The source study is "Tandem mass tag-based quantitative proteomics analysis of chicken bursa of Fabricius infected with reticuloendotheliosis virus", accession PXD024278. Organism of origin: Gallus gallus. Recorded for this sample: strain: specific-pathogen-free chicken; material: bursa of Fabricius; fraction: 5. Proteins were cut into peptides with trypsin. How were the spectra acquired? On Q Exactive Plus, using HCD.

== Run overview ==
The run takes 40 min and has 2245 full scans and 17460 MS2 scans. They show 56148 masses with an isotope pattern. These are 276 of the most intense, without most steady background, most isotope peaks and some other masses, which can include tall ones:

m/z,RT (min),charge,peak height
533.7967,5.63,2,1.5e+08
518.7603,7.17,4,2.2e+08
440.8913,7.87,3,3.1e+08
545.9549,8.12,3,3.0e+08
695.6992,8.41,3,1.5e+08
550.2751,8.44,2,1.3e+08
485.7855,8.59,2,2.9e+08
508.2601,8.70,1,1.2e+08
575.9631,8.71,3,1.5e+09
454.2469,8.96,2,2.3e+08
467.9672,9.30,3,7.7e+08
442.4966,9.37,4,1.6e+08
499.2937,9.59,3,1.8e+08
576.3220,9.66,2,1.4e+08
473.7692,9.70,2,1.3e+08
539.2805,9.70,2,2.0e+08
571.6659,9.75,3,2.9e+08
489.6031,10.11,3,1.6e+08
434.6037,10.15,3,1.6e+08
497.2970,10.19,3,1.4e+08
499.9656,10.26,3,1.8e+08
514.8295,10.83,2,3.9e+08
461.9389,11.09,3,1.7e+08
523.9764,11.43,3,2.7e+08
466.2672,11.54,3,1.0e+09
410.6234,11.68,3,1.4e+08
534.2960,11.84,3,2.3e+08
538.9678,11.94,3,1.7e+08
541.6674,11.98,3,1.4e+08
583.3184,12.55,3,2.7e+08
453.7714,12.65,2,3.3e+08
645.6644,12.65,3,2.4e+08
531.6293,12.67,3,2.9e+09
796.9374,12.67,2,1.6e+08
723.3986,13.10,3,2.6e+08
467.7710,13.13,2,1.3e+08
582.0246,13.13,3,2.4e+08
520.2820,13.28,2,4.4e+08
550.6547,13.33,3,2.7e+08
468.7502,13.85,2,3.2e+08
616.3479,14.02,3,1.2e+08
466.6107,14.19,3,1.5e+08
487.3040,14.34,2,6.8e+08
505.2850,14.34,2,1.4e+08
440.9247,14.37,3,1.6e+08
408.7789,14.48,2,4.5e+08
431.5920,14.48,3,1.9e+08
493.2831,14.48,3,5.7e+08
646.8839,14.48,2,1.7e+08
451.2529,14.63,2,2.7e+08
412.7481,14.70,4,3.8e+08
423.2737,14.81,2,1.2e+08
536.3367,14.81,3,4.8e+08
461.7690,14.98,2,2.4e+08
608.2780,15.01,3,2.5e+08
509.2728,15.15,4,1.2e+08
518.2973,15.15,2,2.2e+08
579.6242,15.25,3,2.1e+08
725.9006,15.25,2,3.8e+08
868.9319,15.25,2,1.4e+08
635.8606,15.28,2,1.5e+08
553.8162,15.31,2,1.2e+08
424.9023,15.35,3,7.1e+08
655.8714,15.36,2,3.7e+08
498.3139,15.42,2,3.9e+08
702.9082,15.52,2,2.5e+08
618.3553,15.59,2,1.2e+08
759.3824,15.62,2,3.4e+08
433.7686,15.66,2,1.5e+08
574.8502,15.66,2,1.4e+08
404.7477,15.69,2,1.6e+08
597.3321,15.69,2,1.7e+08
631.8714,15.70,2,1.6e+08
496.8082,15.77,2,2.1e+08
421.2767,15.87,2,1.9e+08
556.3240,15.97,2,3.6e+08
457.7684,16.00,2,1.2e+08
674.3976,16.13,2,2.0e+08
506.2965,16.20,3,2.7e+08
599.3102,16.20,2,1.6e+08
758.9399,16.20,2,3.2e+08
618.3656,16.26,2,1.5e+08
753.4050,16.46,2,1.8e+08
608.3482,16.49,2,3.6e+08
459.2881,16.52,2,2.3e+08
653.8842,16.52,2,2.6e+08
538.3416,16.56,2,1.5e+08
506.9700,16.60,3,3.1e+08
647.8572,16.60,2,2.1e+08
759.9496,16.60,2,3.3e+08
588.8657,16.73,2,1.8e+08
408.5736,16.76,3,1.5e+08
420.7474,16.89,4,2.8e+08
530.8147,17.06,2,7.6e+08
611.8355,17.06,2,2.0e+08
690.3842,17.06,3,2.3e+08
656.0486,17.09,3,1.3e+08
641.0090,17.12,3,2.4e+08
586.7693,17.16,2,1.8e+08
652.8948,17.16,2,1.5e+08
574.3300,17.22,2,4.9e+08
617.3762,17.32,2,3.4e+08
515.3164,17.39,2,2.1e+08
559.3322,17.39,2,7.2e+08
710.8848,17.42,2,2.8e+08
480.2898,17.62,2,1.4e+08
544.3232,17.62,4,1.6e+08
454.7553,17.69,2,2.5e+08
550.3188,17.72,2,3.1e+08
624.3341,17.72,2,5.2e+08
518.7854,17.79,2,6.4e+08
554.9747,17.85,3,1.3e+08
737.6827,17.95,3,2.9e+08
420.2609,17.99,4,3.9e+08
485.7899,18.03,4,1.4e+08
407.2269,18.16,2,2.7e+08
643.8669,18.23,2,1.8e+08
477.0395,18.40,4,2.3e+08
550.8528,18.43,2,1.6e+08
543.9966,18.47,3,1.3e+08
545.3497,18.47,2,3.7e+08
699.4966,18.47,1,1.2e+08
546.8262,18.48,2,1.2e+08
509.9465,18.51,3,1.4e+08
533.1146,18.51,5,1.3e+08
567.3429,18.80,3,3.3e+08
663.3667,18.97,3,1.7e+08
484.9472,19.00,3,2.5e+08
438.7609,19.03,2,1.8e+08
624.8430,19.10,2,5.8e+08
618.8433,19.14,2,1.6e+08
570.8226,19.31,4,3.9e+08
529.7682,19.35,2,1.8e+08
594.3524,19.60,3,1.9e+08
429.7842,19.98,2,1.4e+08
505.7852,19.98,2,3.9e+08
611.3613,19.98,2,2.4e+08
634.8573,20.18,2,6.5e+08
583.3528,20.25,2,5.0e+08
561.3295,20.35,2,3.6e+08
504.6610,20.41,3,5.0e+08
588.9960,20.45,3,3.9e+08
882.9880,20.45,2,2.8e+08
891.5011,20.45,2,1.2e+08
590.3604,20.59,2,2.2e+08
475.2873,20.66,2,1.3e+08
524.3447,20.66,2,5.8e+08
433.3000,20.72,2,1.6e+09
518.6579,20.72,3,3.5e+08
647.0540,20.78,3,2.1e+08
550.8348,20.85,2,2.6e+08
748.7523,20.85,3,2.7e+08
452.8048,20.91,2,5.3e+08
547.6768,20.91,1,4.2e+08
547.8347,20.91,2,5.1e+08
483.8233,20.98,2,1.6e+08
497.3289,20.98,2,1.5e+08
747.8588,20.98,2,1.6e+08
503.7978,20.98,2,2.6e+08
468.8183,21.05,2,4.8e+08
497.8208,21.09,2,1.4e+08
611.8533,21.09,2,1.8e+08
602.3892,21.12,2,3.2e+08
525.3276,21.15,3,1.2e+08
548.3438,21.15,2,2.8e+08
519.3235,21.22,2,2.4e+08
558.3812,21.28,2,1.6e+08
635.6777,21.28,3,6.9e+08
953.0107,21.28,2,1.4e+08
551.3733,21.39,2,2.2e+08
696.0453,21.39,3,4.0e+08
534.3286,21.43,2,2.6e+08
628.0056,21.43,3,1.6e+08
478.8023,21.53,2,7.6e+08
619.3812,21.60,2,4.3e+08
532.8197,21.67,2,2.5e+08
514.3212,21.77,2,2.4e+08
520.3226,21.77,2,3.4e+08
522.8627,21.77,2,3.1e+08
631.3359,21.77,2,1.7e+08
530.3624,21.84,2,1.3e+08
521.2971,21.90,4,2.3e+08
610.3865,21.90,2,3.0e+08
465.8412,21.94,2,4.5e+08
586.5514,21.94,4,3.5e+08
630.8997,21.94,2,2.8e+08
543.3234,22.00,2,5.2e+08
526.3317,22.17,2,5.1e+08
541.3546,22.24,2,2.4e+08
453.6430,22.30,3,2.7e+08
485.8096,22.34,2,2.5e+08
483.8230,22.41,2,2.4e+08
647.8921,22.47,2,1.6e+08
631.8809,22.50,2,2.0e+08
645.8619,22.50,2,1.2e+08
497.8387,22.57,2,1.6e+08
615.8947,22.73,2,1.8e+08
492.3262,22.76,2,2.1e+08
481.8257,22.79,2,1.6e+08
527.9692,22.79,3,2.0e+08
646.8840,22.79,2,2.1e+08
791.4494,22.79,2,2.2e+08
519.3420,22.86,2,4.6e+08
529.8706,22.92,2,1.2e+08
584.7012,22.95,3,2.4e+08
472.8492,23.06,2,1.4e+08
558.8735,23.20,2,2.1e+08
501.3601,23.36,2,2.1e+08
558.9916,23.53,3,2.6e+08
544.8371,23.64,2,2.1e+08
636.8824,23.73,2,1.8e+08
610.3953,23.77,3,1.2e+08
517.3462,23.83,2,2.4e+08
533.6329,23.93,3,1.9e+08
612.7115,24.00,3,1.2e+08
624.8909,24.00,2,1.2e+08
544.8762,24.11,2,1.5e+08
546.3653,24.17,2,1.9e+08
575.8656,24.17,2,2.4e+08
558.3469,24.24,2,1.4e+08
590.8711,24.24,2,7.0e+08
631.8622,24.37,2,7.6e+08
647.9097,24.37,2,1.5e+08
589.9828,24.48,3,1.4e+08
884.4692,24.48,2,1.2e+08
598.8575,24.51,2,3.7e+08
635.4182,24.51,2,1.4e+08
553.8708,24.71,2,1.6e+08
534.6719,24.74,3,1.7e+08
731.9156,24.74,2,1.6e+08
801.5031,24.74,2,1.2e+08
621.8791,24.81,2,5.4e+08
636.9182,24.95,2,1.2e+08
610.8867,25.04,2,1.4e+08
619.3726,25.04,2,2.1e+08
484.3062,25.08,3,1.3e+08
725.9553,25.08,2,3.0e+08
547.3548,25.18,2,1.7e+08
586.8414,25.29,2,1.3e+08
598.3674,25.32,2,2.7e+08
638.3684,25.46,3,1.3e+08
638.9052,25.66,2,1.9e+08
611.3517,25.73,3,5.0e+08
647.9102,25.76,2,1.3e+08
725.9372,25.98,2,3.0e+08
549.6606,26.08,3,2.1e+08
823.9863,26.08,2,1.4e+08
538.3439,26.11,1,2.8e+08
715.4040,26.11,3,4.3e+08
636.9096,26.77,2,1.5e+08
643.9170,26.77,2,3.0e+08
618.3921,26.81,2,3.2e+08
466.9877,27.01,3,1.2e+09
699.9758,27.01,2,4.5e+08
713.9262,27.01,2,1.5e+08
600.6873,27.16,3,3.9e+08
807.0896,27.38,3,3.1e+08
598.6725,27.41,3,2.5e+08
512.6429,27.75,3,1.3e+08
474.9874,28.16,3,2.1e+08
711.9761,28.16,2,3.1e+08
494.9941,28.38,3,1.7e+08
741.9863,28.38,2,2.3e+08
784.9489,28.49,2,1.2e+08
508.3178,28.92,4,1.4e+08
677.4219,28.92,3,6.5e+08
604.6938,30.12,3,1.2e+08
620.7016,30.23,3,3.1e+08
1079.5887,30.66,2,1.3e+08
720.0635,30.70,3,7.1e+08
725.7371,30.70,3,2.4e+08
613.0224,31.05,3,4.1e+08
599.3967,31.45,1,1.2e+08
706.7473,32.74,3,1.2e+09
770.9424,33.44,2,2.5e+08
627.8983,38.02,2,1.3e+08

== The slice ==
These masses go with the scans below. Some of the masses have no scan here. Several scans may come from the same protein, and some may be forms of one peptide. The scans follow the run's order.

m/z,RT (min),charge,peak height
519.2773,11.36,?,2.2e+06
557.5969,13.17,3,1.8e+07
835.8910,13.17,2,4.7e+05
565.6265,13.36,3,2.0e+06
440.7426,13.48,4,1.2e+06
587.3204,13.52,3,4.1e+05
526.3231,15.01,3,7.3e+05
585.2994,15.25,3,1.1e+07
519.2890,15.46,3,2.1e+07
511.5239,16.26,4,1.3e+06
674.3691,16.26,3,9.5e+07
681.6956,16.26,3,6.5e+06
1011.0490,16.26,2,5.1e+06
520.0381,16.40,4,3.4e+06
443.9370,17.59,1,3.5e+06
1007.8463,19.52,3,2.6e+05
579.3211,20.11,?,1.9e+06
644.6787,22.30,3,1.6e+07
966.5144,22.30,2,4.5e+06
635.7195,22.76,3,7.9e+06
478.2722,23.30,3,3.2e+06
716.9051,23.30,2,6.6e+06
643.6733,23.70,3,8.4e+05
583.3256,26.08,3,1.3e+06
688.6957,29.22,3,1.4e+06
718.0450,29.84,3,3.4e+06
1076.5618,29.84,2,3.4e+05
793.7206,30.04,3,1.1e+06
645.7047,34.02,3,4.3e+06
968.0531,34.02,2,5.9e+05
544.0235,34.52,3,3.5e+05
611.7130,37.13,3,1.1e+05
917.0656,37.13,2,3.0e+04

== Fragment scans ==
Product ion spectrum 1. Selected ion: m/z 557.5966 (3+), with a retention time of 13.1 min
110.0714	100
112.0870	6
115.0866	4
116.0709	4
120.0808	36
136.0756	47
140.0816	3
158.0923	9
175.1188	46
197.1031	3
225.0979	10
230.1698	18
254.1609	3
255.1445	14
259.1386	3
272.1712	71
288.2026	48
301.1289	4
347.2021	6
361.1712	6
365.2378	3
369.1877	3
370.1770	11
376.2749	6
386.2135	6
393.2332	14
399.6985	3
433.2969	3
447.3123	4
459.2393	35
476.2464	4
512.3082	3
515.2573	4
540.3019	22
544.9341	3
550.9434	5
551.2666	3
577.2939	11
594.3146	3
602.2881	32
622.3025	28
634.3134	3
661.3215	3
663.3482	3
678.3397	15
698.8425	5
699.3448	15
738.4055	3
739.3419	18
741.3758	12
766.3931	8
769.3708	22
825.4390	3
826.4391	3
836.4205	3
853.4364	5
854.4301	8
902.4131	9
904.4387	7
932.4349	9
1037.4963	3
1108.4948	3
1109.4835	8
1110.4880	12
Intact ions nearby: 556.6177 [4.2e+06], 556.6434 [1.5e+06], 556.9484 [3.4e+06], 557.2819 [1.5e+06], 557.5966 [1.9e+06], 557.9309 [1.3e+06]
Peptide: (tmt)-GGDYFYHSENPR (almost certain)
Identified fragments: imm(H) = 110.0714; imm(R-17) = 112.0870; imm(F) = 120.0808; imm(Y) = 136.0756; y1-17 = 158.0923; y1 = 175.1188; int. HS-28 = 197.1031; int. HS = 225.0979; intact tag = 230.1698; y2-18 = 254.1609; y2-17 = 255.1445; y2 = 272.1712; int. YH = 301.1289; y6-18^2 = 361.1712; y3-17 = 369.1877; y6^2 = 370.1770; y3 = 386.2135; b3 = 459.2393; y4 = 515.2573; y5 = 602.2881; b4 = 622.3025; y6 = 739.3419; a5 = 741.3758; b5 = 769.3708; y7 = 902.4131; a6 = 904.4387; b6 = 932.4349

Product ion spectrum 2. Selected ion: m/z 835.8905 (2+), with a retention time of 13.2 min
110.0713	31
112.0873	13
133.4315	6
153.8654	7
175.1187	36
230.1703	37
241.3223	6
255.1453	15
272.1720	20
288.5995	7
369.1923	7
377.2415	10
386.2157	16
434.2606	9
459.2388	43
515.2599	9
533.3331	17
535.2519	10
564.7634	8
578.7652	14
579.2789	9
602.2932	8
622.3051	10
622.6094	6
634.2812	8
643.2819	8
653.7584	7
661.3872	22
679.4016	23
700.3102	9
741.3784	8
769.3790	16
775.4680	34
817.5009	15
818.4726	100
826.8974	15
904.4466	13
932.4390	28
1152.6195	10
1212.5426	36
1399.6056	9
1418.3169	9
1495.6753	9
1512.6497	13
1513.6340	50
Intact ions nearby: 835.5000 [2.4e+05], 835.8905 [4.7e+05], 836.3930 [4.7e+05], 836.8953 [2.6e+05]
Same neutral mass as scan 1, at another charge and at about the same time. The peaks in common include that scan's b4, b5, b6, y1, y2, y3, y4 and y5.
Peptide: (tmt)-GGDYFYHSENPR (almost certain)
Identified fragments: imm(H) = 110.0713; imm(R-17) = 112.0873; y1 = 175.1187; intact tag = 230.1703; y2-17 = 255.1453; y2 = 272.1720; y3-17 = 369.1923; y3 = 386.2157; b3 = 459.2388; y4 = 515.2599; b7^2 = 535.2519; b8^2 = 578.7652; y5 = 602.2932; b4 = 622.3051; b9-18^2 = 634.2812; b9^2 = 643.2819; b10^2 = 700.3102; a5 = 741.3784; b5 = 769.3790; prec-18^2 = 826.8974; a6 = 904.4466; b6 = 932.4390; y9 = 1212.5426; b10 = 1399.6056

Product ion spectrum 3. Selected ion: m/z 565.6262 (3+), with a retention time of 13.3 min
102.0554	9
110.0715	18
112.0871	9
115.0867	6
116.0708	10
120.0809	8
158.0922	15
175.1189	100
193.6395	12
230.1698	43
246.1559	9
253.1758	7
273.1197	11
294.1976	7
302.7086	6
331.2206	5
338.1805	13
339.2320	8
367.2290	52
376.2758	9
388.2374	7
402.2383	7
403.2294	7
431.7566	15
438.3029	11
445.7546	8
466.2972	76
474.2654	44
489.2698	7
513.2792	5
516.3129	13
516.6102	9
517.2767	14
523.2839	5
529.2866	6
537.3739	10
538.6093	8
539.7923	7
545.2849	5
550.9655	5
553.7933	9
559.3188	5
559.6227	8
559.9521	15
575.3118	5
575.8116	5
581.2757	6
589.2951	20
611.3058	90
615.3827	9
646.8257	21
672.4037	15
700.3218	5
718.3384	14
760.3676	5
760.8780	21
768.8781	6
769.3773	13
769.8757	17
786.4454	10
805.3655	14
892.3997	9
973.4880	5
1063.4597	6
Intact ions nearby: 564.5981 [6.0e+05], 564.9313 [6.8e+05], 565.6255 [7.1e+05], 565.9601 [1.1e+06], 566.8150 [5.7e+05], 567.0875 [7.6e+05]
Peptide: (tmt)-RFVGNSSEDALDR (almost certain)
Identified fragments: imm(E) = 102.0554; imm(R-17) = 112.0871; imm(F) = 120.0809; y1-17 = 158.0922; y1 = 175.1189; b1^2 = 193.6395; intact tag = 230.1698; y2-17 = 273.1197; b5^2 = 402.2383; y3 = 403.2294; b6^2 = 445.7546; y4 = 474.2654; b7^2 = 489.2698; b2-17 = 516.3129; b8-17^2 = 545.2849; b8^2 = 553.7933; prec-18^3 = 559.6227; prec-17^3 = 559.9521; y5 = 589.2951; b9^2 = 611.3058; b3-17 = 615.3827; b10^2 = 646.8257; b4-17 = 672.4037; y6-18 = 700.3218; y6 = 718.3384; b12^2 = 760.8780; b5-17 = 786.4454; y7 = 805.3655; y8 = 892.3997; y10 = 1063.4597

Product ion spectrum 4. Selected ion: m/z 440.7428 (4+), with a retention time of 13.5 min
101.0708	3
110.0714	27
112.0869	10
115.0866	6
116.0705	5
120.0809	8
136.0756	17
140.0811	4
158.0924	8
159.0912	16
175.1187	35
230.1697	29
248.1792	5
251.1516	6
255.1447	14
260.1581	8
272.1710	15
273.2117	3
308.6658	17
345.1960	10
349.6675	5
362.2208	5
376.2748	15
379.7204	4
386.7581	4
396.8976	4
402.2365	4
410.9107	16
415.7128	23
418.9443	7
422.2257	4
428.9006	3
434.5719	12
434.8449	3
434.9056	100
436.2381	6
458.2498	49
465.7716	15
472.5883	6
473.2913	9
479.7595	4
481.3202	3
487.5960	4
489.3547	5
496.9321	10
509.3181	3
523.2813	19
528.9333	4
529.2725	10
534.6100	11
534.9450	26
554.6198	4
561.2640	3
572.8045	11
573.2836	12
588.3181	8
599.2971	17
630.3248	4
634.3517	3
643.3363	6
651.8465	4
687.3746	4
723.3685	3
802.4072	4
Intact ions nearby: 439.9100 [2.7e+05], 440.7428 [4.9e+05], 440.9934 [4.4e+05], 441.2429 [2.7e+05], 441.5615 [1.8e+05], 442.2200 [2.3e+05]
Peptide: (tmt)-DRDVDK(tmt)DWPR (almost certain)
Identified fragments: imm(R-17) = 112.0869; y1-17 = 158.0924; imm(W) = 159.0912; y1 = 175.1187; intact tag = 230.1697; b2^2 = 251.1516; y2-17 = 255.1447; y2 = 272.1710; b3^2 = 308.6658; b1 = 345.1960; b5^2 = 415.7128; b7^3 = 434.9056; prec-18^4 = 436.2381; y3 = 458.2498; y5^2 = 465.7716; y9^3 = 472.5883; int. DK(tmt) = 473.2913; b8^3 = 496.9321; y6^2 = 523.2813; int. DK(tmt)D = 588.3181; b3-17 = 599.2971; y8^2 = 630.3248; b7-17^2 = 643.3363

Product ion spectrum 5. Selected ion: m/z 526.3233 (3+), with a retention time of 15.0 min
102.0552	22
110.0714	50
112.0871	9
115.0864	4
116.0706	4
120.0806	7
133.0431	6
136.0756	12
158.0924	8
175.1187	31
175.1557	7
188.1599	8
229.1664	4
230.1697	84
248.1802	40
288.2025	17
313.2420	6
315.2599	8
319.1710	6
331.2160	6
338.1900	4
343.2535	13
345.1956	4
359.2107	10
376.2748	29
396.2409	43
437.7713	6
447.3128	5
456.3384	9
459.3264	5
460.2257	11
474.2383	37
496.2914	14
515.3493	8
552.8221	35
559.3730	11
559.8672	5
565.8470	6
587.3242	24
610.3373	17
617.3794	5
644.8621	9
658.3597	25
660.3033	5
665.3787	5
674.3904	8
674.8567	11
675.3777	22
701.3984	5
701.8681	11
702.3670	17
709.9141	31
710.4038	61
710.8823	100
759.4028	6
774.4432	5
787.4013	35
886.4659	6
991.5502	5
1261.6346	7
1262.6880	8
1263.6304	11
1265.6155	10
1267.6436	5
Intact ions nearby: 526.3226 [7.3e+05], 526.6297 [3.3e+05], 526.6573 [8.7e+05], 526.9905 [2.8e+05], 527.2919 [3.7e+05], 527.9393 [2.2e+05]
Peptide: (tmt)-EDLAEGK(tmt)K(tmt) (more likely than not)
Identified fragments: imm(E) = 102.0552; intact tag = 230.1697; a1 = 331.2160; b1 = 359.2107; y1 = 376.2748; b2 = 474.2383; b3 = 587.3242; b4 = 658.3597; a5 = 759.4028; b5 = 787.4013

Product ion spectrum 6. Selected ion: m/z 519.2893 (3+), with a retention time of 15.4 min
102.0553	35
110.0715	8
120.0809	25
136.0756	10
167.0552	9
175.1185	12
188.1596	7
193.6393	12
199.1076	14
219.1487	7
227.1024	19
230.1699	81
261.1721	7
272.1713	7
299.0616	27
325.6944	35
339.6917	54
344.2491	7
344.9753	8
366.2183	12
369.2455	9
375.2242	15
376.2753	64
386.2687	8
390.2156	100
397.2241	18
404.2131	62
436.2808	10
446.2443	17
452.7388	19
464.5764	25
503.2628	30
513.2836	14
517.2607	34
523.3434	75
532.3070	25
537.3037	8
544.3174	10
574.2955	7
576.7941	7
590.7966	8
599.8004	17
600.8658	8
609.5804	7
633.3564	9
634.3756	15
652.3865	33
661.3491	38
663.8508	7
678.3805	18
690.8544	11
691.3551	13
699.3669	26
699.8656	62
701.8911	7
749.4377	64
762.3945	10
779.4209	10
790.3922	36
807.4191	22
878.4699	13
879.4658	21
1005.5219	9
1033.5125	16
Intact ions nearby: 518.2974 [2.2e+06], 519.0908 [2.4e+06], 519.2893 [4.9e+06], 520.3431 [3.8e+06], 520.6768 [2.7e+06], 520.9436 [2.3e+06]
Peptide: (tmt)-RYEEPEFK(tmt) (almost certain)
Identified fragments: imm(E) = 102.0553; imm(F) = 120.0809; imm(Y) = 136.0756; b1^2 = 193.6393; int. EP-28 = 199.1076; int. EP = 227.1024; intact tag = 230.1699; b3^2 = 339.6917; y4-18^2 = 366.2183; y4^2 = 375.2242; y1 = 376.2753; b1 = 386.2687; b4^2 = 404.2131; b5^2 = 452.7388; prec-18^3 = 513.2836; b6^2 = 517.2607; y2 = 523.3434; b2-17 = 532.3070; y7-18^2 = 576.7941; b7^2 = 590.7966; y3-18 = 634.3756; y3 = 652.3865; b3-17 = 661.3491; b3 = 678.3805; y4 = 749.4377; a4 = 779.4209; b4-17 = 790.3922; b4 = 807.4191; a6 = 1005.5219; b6 = 1033.5125

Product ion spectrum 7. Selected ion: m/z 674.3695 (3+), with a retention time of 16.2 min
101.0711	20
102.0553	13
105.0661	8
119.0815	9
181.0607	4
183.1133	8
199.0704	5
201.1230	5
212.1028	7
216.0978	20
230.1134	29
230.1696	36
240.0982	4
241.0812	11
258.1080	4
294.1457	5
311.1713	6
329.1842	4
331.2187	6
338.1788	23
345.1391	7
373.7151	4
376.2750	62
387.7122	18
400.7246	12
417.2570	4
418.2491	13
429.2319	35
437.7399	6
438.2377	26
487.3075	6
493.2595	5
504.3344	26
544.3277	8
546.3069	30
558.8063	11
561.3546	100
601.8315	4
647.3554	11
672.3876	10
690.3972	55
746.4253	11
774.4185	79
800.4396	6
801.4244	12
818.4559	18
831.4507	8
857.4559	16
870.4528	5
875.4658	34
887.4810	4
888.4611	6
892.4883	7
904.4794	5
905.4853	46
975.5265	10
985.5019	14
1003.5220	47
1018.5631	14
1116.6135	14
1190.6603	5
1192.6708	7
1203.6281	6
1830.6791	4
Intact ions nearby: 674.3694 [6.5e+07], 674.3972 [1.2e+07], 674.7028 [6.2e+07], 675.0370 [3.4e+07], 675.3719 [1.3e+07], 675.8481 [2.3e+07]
Peptide: (tmt)-TSQEVTQLSQEGQK(tmt) (almost certain)
Identified fragments: imm(Q) = 101.0711; imm(E) = 102.0553; int. VT-18 = 183.1133; int. VT = 201.1230; int. TQ-18 = 212.1028; int. SQ = 216.0978; int. TQ = 230.1134; intact tag = 230.1696; int. QE-18 = 240.0982; int. QE = 258.1080; int. VTQ-18 = 311.1713; int. VTQ = 329.1842; b1 = 331.2187; int. SQE = 345.1391; y1 = 376.2750; y5-18^2 = 400.7246; b2 = 418.2491; y2-17 = 487.3075; y2 = 504.3344; y3-17 = 544.3277; b3 = 546.3069; y3 = 561.3546; y4-18 = 672.3876; y4 = 690.3972; a5 = 746.4253; b5 = 774.4185; y5-18 = 800.4396; y5-17 = 801.4244; y5 = 818.4559; b6-18 = 857.4559; b6 = 875.4658; y6-18 = 887.4810; y6-17 = 888.4611; y6 = 905.4853; a7 = 975.5265; b7 = 1003.5220; y7 = 1018.5631; b8 = 1116.6135

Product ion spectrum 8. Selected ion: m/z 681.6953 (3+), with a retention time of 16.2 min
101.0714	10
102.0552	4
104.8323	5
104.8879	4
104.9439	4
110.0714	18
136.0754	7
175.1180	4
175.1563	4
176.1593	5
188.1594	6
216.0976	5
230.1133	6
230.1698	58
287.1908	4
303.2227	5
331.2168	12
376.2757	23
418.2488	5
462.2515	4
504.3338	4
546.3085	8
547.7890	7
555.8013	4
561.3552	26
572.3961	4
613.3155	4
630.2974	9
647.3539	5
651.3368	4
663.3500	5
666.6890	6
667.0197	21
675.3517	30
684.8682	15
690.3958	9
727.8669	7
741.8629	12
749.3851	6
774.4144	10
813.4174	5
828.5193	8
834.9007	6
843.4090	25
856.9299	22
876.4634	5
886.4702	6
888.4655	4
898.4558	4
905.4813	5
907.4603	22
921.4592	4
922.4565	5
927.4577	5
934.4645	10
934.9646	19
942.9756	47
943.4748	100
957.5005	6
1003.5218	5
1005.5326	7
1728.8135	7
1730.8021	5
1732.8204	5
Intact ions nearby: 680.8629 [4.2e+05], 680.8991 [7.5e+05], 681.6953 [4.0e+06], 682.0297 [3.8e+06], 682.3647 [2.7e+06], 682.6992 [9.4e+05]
Compared with scan 7, this peptide measures about 21.98 Da heavier. Recurring here: that scan's b1, b2, b3, b5, b7, y1, y2 and y3. Shifted by that mass: scan 7's y6 to 927.4577.
Peptide: (tmt)-TSQEVTQLSQEGQK(tmt) with a sodium ion in place of a proton (+21.982 Da); the site is not settled (highly likely)
Identified fragments: imm(Q) = 101.0714; imm(E) = 102.0552; intact tag = 230.1698; a1 = 303.2227; b1 = 331.2168; y1 = 376.2757; b2 = 418.2488; y2 = 504.3338; b3 = 546.3085; y3 = 561.3552; a4 = 647.3539; b4 = 675.3517; y10^2 = 684.8682; y11^2 = 749.3851; b5 = 774.4144; y12^2 = 813.4174; y13^2 = 856.9299; y6 = 927.4577; b7 = 1003.5218

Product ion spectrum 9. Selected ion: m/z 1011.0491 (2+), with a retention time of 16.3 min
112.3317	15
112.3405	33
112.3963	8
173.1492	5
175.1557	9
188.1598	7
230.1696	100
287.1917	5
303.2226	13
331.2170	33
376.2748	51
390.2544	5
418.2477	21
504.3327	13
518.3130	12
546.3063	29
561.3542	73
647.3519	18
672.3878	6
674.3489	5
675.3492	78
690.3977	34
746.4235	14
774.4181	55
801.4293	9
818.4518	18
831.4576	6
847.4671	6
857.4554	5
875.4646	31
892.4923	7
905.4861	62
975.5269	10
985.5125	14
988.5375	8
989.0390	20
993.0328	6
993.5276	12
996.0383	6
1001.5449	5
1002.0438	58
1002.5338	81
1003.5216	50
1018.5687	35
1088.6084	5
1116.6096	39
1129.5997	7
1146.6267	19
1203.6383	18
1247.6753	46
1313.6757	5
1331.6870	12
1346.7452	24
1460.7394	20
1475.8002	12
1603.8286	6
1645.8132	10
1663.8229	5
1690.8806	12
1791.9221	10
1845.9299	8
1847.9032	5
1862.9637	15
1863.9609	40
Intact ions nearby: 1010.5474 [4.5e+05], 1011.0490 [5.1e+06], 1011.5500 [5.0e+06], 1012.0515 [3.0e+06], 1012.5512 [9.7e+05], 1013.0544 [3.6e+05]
Same neutral mass as scan 7, in a different charge state and at about the same time. Recurring here: that scan's b8, y1, y2, y3, y4, y5, y6 and y7.
Peptide: (tmt)-TSQEVTQLSQEGQK(tmt) (almost certain)
Identified fragments: intact tag = 230.1696; a1 = 303.2226; b1 = 331.2170; y1 = 376.2748; a2 = 390.2544; b2 = 418.2477; y2 = 504.3327; a3 = 518.3130; b3 = 546.3063; y3 = 561.3542; a4 = 647.3519; y4-18 = 672.3878; b4 = 675.3492; y4 = 690.3977; a5 = 746.4235; b5 = 774.4181; y5-17 = 801.4293; y5 = 818.4518; a6 = 847.4671; b6-18 = 857.4554; b6 = 875.4646; y6 = 905.4861; a7 = 975.5269; b7-18 = 985.5125; y7-17 = 1001.5449; prec-18^2 = 1002.0438; prec-17^2 = 1002.5338; b7 = 1003.5216; y7 = 1018.5687; a8 = 1088.6084; b8 = 1116.6096; y8-17 = 1129.5997; y8 = 1146.6267; b9 = 1203.6383; y9 = 1247.6753; b10-18 = 1313.6757; b10 = 1331.6870; y10 = 1346.7452; b11 = 1460.7394; b13 = 1645.8132; y13 = 1690.8806

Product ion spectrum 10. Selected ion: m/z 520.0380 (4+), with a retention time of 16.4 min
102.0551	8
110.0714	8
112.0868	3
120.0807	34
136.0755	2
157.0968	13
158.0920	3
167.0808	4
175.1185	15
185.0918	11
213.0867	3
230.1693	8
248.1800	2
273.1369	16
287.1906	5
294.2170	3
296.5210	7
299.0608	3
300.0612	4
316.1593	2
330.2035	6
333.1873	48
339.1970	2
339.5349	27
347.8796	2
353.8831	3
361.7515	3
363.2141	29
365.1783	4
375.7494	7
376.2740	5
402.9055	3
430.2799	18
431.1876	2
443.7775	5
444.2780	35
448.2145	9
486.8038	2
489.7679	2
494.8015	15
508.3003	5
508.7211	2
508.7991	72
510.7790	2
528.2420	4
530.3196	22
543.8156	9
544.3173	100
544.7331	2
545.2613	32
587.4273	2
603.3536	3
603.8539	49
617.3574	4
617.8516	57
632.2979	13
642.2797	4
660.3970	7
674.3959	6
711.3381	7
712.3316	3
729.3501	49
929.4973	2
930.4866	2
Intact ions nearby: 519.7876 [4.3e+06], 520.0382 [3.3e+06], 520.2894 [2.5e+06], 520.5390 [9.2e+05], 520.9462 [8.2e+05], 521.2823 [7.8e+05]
Peptide: (tmt)-K(tmt)YHEAFIPSPDGTR picked at isotope +1 (almost certain)
Identified fragments: imm(E) = 102.0551; imm(H) = 110.0714; imm(R-17) = 112.0868; imm(F) = 120.0807; imm(Y) = 136.0755; int. PS-28 = 157.0968; y1-17 = 158.0920; int. PS-18 = 167.0808; y1 = 175.1185; int. PS = 185.0918; int. PD = 213.0867; intact tag = 230.1693; y5^2 = 273.1369; b1^2 = 294.2170; b3^3 = 296.5210; y3-17 = 316.1593; y3 = 333.1873; b4^3 = 339.5349; b5^3 = 363.2141; y7^2 = 365.1783; b2^2 = 375.7494; y4-17 = 431.1876; b3^2 = 444.2780; y4 = 448.2145; b4^2 = 508.7991; y5-17 = 528.2420; b5^2 = 544.3173; y5 = 545.2613; b1 = 587.4273; b6^2 = 617.8516; y6 = 632.2979; b7^2 = 674.3959; y7-18 = 711.3381; y7-17 = 712.3316; y7 = 729.3501

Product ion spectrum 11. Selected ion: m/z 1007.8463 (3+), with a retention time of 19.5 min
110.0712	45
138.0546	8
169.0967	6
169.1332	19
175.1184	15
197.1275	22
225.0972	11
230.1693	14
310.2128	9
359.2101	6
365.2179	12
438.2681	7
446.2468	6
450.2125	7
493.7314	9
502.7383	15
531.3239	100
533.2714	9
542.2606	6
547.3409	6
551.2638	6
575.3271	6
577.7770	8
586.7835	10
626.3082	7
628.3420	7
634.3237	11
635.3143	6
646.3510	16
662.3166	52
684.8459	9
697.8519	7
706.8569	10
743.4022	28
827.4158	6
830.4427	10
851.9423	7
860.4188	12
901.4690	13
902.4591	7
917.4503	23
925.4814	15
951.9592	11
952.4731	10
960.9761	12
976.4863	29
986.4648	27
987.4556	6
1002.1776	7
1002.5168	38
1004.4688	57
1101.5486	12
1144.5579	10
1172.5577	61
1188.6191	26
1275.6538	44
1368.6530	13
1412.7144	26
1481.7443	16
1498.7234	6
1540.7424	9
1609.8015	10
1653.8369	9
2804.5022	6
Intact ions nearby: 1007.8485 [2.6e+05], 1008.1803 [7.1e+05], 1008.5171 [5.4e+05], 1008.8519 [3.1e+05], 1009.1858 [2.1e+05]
Peptide: (tmt)-ESSEPTGSPAPVIQHSSVTASPN(deam)GLSVR (almost certain)
Identified fragments: imm(H) = 110.0712; int. PA = 169.0967; int. PV-28 = 169.1332; y1 = 175.1184; int. PV = 197.1275; int. HS = 225.0972; intact tag = 230.1693; int. PVI = 310.2128; b1 = 359.2101; int. PAPV = 365.2179; int. PVIQ = 438.2681; b2 = 446.2468; y5 = 531.3239; b3 = 533.2714; int. PVIQH = 575.3271; y6-18 = 628.3420; a4 = 634.3237; y6 = 646.3510; b4 = 662.3166; y14-18^2 = 697.8519; y14^2 = 706.8569; y7 = 743.4022; y16^2 = 827.4158; y8 = 830.4427; b6 = 860.4188; y9 = 901.4690; b7 = 917.4503; y18^2 = 925.4814; b17-18^2 = 951.9592; b17-17^2 = 952.4731; b17^2 = 960.9761; b8-18 = 986.4648; prec-17^3 = 1002.1776; y10 = 1002.5168; b8 = 1004.4688; a10 = 1144.5579; b10 = 1172.5577; y12 = 1188.6191; y13 = 1275.6538; y14 = 1412.7144; b13 = 1481.7443; y15 = 1540.7424; b14 = 1609.8015; y16 = 1653.8369

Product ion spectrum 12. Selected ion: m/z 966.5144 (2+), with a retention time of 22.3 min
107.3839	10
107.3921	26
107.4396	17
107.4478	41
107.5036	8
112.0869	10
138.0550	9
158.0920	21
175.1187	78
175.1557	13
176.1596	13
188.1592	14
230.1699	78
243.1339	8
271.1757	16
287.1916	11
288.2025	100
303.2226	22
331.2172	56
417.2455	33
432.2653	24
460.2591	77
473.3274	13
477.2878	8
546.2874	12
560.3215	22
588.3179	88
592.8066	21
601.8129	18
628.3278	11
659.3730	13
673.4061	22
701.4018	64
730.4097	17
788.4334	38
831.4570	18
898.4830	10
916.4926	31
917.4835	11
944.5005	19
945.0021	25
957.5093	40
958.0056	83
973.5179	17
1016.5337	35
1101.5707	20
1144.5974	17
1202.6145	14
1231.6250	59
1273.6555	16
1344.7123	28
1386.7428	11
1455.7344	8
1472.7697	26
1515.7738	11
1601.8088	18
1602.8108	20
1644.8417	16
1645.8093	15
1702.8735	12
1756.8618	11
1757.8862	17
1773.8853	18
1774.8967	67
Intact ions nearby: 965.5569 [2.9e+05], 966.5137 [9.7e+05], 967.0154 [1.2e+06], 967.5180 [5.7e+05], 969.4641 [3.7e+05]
Peptide: (tmt)-TEQLSQGQTALEELR (almost certain)
Identified fragments: imm(R-17) = 112.0869; y1-17 = 158.0920; y1 = 175.1187; intact tag = 230.1699; int. LE = 243.1339; y2-17 = 271.1757; y2 = 288.2025; a1 = 303.2226; b1 = 331.2172; y3 = 417.2455; a2 = 432.2653; b2 = 460.2591; y4 = 546.2874; a3 = 560.3215; b3 = 588.3179; y5 = 659.3730; a4 = 673.4061; b4 = 701.4018; y6 = 730.4097; b5 = 788.4334; y7 = 831.4570; b6-18 = 898.4830; b6 = 916.4926; prec-18^2 = 957.5093; prec-17^2 = 958.0056; b7 = 973.5179; y9 = 1016.5337; b8 = 1101.5707; y10 = 1144.5974; b9 = 1202.6145; y11 = 1231.6250; b10 = 1273.6555; y12 = 1344.7123; b11 = 1386.7428; y13-17 = 1455.7344; y13 = 1472.7697; b12 = 1515.7738; y14 = 1601.8088; y14 M+1 = 1602.8108

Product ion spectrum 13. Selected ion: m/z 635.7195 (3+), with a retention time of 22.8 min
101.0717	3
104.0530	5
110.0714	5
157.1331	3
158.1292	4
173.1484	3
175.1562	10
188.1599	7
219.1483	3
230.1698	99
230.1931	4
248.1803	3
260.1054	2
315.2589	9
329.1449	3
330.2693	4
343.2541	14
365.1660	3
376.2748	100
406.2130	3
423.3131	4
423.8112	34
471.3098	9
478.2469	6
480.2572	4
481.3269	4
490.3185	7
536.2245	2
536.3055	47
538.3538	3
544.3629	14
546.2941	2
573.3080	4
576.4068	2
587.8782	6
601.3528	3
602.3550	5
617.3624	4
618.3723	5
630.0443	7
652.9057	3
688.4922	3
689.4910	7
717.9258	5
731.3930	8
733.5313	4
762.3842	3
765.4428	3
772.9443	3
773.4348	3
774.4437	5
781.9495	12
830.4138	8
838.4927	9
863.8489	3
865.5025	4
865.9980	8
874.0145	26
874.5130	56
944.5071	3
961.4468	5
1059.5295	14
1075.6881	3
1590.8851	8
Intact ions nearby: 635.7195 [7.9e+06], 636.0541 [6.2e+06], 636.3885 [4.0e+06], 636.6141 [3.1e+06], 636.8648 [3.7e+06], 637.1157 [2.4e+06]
Peptide: (tmt)-LQMEVNDIK(tmt)K(tmt) (almost certain)
Identified fragments: imm(Q) = 101.0717; imm(M) = 104.0530; intact tag = 230.1698; a1 = 315.2589; int. VND = 329.1449; b1 = 343.2541; y1 = 376.2748; y3^2 = 423.8112; b2 = 471.3098; y4^2 = 481.3269; y5^2 = 538.3538; y6^2 = 587.8782; b3 = 602.3550; prec-17^3 = 630.0443; y8^2 = 717.9258; b4 = 731.3930; y2 = 733.5313; b9^2 = 765.4428; y9-18^2 = 772.9443; y9-17^2 = 773.4348; y9^2 = 781.9495; b6 = 944.5071; b7 = 1059.5295; y5 = 1075.6881
Further peaks fit a co-eluting peptide: (tmt)-EVDEQMLNVQNK(tmt)/3 at m/z 635.68, with y2 = 490.3185; b3 = 573.3080; y3 = 618.3723; b5 = 830.4138; b6 = 961.4468

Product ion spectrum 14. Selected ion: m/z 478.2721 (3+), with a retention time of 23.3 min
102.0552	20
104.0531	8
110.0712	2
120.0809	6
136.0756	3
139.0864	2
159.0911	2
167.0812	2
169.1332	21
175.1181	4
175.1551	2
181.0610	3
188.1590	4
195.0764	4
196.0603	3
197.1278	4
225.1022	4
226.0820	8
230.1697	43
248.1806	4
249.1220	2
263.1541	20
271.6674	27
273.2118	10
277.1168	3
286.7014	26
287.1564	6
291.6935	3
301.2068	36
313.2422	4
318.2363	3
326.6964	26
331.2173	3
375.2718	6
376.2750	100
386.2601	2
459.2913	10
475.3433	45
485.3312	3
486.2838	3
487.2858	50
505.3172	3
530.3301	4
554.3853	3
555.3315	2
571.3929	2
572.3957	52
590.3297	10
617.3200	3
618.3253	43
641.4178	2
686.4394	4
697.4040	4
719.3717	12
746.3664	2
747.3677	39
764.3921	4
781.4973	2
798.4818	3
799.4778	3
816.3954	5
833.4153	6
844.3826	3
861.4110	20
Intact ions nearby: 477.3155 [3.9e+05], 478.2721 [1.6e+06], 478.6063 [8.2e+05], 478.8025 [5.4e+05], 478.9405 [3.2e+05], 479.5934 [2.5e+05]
Peptide: (tmt)-AWMENPVK(tmt) (almost certain)
Identified fragments: imm(E) = 102.0552; imm(M) = 104.0531; imm(W) = 159.0911; int. PV-28 = 169.1332; int. PV = 197.1278; intact tag = 230.1697; a1 = 273.2118; y3^2 = 286.7014; b1 = 301.2068; y1 = 376.2750; a2 = 459.2913; y2 = 475.3433; b2 = 487.2858; y3-18 = 554.3853; y3 = 572.3957; a3 = 590.3297; b3 = 618.3253; y4 = 686.4394; a4 = 719.3717; b4 = 747.3677; a5 = 833.4153; b5-17 = 844.3826; b5 = 861.4110

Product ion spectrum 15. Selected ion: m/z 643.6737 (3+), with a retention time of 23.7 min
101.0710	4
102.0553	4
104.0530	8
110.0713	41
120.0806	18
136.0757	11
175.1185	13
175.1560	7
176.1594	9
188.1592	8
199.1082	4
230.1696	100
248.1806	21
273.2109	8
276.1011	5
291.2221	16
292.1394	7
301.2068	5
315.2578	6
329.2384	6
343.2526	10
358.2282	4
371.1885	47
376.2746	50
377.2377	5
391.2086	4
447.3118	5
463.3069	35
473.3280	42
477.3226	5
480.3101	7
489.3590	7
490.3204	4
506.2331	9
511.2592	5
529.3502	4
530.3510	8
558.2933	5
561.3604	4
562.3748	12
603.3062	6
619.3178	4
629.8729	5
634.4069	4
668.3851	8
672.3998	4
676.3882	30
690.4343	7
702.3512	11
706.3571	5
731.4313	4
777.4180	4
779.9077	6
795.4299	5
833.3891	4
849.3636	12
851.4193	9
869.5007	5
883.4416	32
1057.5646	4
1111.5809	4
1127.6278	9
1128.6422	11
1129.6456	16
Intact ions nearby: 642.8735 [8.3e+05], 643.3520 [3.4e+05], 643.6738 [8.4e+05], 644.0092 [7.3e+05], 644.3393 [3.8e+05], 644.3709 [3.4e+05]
Peptide: no peptide assigned

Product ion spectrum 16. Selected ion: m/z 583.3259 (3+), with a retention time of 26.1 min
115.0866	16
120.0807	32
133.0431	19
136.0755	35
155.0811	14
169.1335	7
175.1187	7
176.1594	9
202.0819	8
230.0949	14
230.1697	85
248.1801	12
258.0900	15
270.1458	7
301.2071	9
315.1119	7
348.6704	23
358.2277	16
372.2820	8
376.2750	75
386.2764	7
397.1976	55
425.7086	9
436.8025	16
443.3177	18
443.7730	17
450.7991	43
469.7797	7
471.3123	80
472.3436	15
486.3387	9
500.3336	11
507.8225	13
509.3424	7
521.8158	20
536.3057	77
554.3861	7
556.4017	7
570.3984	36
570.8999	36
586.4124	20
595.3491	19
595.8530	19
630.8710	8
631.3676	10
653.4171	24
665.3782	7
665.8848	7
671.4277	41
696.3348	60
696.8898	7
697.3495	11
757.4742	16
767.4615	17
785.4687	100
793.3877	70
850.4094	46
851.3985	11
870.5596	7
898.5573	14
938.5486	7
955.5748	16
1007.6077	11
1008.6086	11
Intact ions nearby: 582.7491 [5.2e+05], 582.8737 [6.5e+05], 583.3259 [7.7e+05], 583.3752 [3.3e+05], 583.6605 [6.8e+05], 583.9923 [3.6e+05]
Peptide: (tmt)-AGLLSNLGPC(cam)C(cam)K(tmt) (almost certain)
Identified fragments: imm(C(cam)) = 133.0431; int. GP = 155.0811; int. SN = 202.0819; int. PC(cam)-28 = 230.0949; intact tag = 230.1697; int. PC(cam) = 258.0900; b1 = 301.2071; int. GPC(cam) = 315.1119; y3^2 = 348.6704; b2 = 358.2277; y1 = 376.2750; y4^2 = 397.1976; y5^2 = 425.7086; a3 = 443.3177; b3 = 471.3123; y2 = 536.3057; b5-18 = 653.4171; b5 = 671.4277; y3 = 696.3348; a6 = 757.4742; b6-18 = 767.4615; b6 = 785.4687; y4 = 793.3877; y5 = 850.4094; a7 = 870.5596; b7 = 898.5573; b8-17 = 938.5486; b8 = 955.5748

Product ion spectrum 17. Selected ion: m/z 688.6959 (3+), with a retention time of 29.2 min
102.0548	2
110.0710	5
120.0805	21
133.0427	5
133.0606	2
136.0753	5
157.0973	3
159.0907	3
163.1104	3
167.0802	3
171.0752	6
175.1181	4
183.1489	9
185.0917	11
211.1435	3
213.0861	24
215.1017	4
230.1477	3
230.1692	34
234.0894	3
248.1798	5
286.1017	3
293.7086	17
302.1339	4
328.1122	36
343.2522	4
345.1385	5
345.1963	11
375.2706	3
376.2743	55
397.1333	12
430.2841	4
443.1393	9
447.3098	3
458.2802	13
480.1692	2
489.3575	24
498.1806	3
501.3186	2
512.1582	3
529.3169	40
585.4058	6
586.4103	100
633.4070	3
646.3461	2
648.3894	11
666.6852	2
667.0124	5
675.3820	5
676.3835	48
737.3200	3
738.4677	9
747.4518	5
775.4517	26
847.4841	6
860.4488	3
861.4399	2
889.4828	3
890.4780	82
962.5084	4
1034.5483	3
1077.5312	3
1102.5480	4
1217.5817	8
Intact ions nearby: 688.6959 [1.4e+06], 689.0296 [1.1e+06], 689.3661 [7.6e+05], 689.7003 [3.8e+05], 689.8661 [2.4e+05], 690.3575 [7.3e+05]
Peptide: (tmt)-DLAFVDPDDC(cam)TPLK(tmt) (almost certain)
Identified fragments: imm(F) = 120.0805; imm(C(cam)) = 133.0427; int. PL-28 = 183.1489; int. DP-28 = 185.0917; int. PL = 211.1435; int. DP = 213.0861; int. VD = 215.1017; intact tag = 230.1692; y3^2 = 293.7086; int. DPD = 328.1122; b1 = 345.1963; y1 = 376.2743; a2 = 430.2841; int. DPDD = 443.1393; b2 = 458.2802; y2 = 489.3575; a3 = 501.3186; b3 = 529.3169; y3 = 586.4103; a4 = 648.3894; b4 = 676.3835; a5 = 747.4518; b5 = 775.4517; y5 = 847.4841; y13^2 = 860.4488; b6 = 890.4780; y6 = 962.5084; y7 = 1077.5312; b8 = 1102.5480; b9 = 1217.5817

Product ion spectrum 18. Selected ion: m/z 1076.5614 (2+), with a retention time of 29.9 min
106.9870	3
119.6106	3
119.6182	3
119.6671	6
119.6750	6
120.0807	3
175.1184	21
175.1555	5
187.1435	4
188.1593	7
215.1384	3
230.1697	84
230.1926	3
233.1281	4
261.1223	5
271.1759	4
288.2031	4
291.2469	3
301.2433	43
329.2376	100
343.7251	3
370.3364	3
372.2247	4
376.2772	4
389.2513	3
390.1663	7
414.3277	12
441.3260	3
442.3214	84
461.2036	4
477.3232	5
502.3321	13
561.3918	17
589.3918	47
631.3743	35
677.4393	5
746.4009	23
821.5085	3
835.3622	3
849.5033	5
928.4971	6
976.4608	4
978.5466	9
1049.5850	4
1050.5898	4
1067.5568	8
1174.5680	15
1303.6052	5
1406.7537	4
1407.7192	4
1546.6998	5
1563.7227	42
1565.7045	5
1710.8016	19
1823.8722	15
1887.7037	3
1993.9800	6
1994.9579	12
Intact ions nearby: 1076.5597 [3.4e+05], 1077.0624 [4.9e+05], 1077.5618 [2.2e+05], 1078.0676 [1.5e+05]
Peptide: (tmt)-VIFPYEAQNDDELTIR (almost certain)
Identified fragments: imm(F) = 120.0807; y1 = 175.1184; int. LT-28 = 187.1435; int. LT = 215.1384; intact tag = 230.1697; int. PY-28 = 233.1281; int. PY = 261.1223; y2-17 = 271.1759; y2 = 288.2031; a1 = 301.2433; b1 = 329.2376; y3-17 = 372.2247; y3 = 389.2513; int. PYE = 390.1663; a2 = 414.3277; b2 = 442.3214; int. PYEA = 461.2036; y4 = 502.3321; a3 = 561.3918; b3 = 589.3918; y5 = 631.3743; y6 = 746.4009; a5 = 821.5085; b5 = 849.5033; b6 = 978.5466; b7 = 1049.5850; b7 M+1 = 1050.5898; prec-18^2 = 1067.5568; y10 = 1174.5680; y11 = 1303.6052; y13-17 = 1546.6998; y13 = 1563.7227; y14 = 1710.8016; y15 = 1823.8722

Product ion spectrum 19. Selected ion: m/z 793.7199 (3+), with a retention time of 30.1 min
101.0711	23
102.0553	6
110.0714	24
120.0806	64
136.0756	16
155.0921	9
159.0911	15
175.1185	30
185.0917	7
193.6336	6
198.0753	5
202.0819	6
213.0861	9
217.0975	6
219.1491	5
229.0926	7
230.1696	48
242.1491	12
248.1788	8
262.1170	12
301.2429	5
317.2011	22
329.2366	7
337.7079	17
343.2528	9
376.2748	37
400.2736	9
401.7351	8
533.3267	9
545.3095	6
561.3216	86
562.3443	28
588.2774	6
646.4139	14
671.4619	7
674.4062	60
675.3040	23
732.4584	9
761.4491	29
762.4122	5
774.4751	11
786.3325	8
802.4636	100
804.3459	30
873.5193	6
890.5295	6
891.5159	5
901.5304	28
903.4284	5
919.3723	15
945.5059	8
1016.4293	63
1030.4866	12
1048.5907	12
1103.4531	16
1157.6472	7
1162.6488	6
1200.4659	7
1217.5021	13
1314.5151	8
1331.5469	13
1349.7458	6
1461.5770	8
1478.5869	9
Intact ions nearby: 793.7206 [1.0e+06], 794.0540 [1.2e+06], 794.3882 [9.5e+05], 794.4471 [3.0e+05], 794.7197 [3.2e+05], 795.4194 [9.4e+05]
Peptide: (tmt)-SPFLQVFNNSPDESSYYR (almost certain)
Identified fragments: imm(Q) = 101.0711; imm(E) = 102.0553; imm(F) = 120.0806; imm(Y) = 136.0756; y1 = 175.1185; int. SP = 185.0917; int. NS = 202.0819; int. PD = 213.0861; int. NN = 229.0926; intact tag = 230.1696; int. LQ = 242.1491; int. FN = 262.1170; b1 = 317.2011; a3 = 533.3267; b3 = 561.3216; y4 = 588.2774; a4 = 646.4139; b4 = 674.4062; y5 = 675.3040; y6-18 = 786.3325; b5 = 802.4636; y6 = 804.3459; b6 = 901.5304; y7 = 919.3723; y8 = 1016.4293; b7 = 1048.5907; y9 = 1103.4531; b8 = 1162.6488; y10-17 = 1200.4659; y10 = 1217.5021; y11-17 = 1314.5151; y11 = 1331.5469; y12-17 = 1461.5770

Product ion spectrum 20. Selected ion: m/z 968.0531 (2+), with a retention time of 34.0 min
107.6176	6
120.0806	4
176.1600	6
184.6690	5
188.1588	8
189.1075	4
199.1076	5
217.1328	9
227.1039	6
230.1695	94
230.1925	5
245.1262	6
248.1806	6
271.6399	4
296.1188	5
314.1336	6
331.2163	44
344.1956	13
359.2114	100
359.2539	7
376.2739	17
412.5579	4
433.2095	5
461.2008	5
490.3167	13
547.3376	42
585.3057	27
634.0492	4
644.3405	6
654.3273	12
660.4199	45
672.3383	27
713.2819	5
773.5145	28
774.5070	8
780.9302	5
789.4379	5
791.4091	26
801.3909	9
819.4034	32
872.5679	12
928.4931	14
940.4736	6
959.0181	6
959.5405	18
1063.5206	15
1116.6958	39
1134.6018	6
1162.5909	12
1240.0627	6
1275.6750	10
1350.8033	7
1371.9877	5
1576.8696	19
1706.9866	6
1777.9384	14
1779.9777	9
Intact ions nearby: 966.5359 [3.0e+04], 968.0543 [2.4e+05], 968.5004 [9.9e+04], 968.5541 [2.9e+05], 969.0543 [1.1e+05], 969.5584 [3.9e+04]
Peptide: (tmt)-EPESFPFVILGNK(tmt) (almost certain)
Identified fragments: imm(F) = 120.0806; int. PE-28 = 199.1076; int. FP-28 = 217.1328; int. PE = 227.1039; intact tag = 230.1695; int. FP = 245.1262; int. PES = 314.1336; a1 = 331.2163; int. PFV = 344.1956; b1 = 359.2114; y1 = 376.2739; int. PESF = 461.2008; y2 = 490.3167; y3 = 547.3376; b3 = 585.3057; a4 = 644.3405; b4-18 = 654.3273; y4 = 660.4199; b4 = 672.3383; a5 = 791.4091; b5-18 = 801.3909; b5 = 819.4034; y6 = 872.5679; prec-17^2 = 959.5405; b7 = 1063.5206; y8 = 1116.6958; a8 = 1134.6018; b8 = 1162.5909; b9 = 1275.6750; y10 = 1350.8033; y12 = 1576.8696

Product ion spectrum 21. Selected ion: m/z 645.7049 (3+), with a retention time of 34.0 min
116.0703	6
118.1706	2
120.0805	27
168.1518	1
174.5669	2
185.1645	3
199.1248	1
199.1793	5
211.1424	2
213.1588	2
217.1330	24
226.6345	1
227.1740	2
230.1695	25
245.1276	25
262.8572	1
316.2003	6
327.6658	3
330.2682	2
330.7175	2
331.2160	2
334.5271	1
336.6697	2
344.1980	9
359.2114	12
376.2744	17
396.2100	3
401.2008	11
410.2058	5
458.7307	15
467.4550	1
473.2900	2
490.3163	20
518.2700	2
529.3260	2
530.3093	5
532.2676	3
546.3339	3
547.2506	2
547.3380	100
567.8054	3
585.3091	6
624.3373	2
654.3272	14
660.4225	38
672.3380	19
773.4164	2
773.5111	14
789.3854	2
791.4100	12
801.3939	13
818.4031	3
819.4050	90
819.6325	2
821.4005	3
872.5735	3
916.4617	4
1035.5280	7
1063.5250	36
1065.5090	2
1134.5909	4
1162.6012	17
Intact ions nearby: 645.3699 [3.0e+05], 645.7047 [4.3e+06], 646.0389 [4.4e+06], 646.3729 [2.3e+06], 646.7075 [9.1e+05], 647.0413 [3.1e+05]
The same neutral mass as scan 20, at another charge and at about the same time. The peaks in common include that scan's b5, b7, b8, y1, y2, y3, y4 and y6.
Peptide: (tmt)-EPESFPFVILGNK(tmt) (almost certain)
Identified fragments: imm(F) = 120.0805; int. VI-28 = 185.1645; int. IL-28 = 199.1793; int. VI = 213.1588; int. FP-28 = 217.1330; int. IL = 227.1740; intact tag = 230.1695; int. FP = 245.1276; y4^2 = 330.7175; a1 = 331.2160; int. PFV = 344.1980; b1 = 359.2114; y1 = 376.2744; y2-17 = 473.2900; y2 = 490.3163; y3-18 = 529.3260; y3-17 = 530.3093; y3 = 547.3380; b3 = 585.3091; b4-18 = 654.3272; y4 = 660.4225; b4 = 672.3380; y5 = 773.5111; a5 = 791.4100; b5-18 = 801.3939; b5 = 819.4050; y6 = 872.5735; b6 = 916.4617; a7 = 1035.5280; b7 = 1063.5250; b8 = 1162.6012

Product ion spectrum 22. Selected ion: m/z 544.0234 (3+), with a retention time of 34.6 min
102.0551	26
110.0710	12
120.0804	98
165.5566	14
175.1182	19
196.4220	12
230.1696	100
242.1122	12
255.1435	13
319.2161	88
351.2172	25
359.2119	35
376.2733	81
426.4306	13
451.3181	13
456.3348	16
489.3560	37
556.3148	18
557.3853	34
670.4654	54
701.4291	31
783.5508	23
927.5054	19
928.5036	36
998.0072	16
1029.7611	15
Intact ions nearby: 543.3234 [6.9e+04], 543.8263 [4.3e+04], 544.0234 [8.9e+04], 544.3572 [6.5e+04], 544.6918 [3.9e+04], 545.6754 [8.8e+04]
Peptide: none found

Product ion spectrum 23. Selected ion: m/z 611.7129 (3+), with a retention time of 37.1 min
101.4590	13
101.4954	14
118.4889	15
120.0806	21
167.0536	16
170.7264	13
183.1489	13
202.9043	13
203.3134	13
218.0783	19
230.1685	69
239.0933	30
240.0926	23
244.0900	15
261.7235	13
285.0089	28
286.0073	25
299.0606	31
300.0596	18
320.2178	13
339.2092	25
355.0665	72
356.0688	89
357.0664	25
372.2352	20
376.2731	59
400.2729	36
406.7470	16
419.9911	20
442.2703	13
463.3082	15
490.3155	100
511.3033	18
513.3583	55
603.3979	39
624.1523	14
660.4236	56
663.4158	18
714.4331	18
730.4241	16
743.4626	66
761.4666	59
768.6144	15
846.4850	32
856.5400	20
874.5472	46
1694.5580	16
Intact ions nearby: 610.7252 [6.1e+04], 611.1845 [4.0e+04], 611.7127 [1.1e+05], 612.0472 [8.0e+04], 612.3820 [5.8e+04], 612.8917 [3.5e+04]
Peptide: (tmt)-VAIFTLINEINK(tmt) (almost certain)
Identified fragments: imm(F) = 120.0806; intact tag = 230.1685; int. NE = 244.0900; y1 = 376.2731; b2 = 400.2729; y2 = 490.3155; b3 = 513.3583; y3 = 603.3979; b4 = 660.4236; y4-18 = 714.4331; b5-18 = 743.4626; b5 = 761.4666; y5 = 846.4850; b6-18 = 856.5400; b6 = 874.5472

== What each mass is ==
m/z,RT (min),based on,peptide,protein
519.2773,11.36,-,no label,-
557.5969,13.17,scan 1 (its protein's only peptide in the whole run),(tmt)-GGDYFYHSENPR,TMEM43 (rests on one peptide)
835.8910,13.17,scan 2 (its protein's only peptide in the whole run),(tmt)-GGDYFYHSENPR,TMEM43 (rests on one peptide)
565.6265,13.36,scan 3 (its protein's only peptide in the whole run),(tmt)-RFVGNSSEDALDR,SLC9A6 (rests on one peptide)
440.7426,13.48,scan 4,(tmt)-DRDVDK(tmt)DWPR,ZC3H13
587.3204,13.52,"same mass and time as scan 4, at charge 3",(tmt)-DRDVDK(tmt)DWPR,ZC3H13
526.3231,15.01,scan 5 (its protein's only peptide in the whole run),(tmt)-EDLAEGK(tmt)K(tmt) (uncertain),"TMC5, if the peptide is right (rests on one peptide)"
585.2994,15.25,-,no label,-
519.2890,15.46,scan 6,(tmt)-RYEEPEFK(tmt),ZC3H13
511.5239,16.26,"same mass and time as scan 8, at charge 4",(tmt)-TSQEVTQLSQEGQK(tmt) with a sodium ion in place of a proton (+21.982 Da); the site is not settled,HADHA
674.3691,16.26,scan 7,(tmt)-TSQEVTQLSQEGQK(tmt),HADHA
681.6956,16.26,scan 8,(tmt)-TSQEVTQLSQEGQK(tmt) with a sodium ion in place of a proton (+21.982 Da) (unlocalised),HADHA
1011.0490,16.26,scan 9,(tmt)-TSQEVTQLSQEGQK(tmt),HADHA
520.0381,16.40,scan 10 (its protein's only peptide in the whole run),(tmt)-K(tmt)YHEAFIPSPDGTR picked at isotope +1,DIS3L2 (rests on one peptide)
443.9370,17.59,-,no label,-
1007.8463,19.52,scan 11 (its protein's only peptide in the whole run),(tmt)-ESSEPTGSPAPVIQHSSVTASPN(deam)GLSVR,ATF7 (rests on one peptide)
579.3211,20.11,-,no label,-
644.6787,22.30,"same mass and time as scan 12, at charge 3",(tmt)-TEQLSQGQTALEELR,SH3 domain-containing kinase-binding protein 1 (Q5ZMQ7)
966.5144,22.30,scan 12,(tmt)-TEQLSQGQTALEELR,SH3 domain-containing kinase-binding protein 1 (Q5ZMQ7)
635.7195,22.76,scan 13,(tmt)-LQMEVNDIK(tmt)K(tmt),SH3 domain-containing kinase-binding protein 1 (Q5ZMQ7)
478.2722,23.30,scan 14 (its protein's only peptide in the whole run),(tmt)-AWMENPVK(tmt),NMRK2 (rests on one peptide)
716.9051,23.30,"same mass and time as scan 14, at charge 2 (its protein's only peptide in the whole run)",(tmt)-AWMENPVK(tmt),NMRK2 (rests on one peptide)
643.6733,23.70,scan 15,no label,-
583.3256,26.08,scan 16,(tmt)-AGLLSNLGPC(cam)C(cam)K(tmt),ZC3H13
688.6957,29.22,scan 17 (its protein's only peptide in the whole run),(tmt)-DLAFVDPDDC(cam)TPLK(tmt),CNNM4 (rests on one peptide)
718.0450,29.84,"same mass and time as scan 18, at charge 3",(tmt)-VIFPYEAQNDDELTIR,SH3 domain-containing kinase-binding protein 1 (Q5ZMQ7)
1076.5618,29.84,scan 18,(tmt)-VIFPYEAQNDDELTIR,SH3 domain-containing kinase-binding protein 1 (Q5ZMQ7)
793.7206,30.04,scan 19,(tmt)-SPFLQVFNNSPDESSYYR,SEC23A
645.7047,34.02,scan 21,(tmt)-EPESFPFVILGNK(tmt),RAB9A
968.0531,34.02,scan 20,(tmt)-EPESFPFVILGNK(tmt),RAB9A
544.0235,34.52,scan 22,no label,-
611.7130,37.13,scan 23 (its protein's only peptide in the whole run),(tmt)-VAIFTLINEINK(tmt),TRIM33 (rests on one peptide)
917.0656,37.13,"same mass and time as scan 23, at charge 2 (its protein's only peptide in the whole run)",(tmt)-VAIFTLINEINK(tmt),TRIM33 (rests on one peptide)

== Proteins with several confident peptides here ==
- Scans 4, 6 and 16: 3 peptides of Zinc finger CCCH-type containing 13 (ZC3H13, A0A8V0XEC8). These scans cover residues 956-963, 1306-1315 and 1559-1570 of its 1645 residues.
- Scans 12, 13 and 18: 3 peptides of SH3 domain-containing kinase-binding protein 1 (RCJMB04_1g20, Q5ZMQ7). These scans cover residues 349-364, 673-687 and 725-734 of its 739 residues.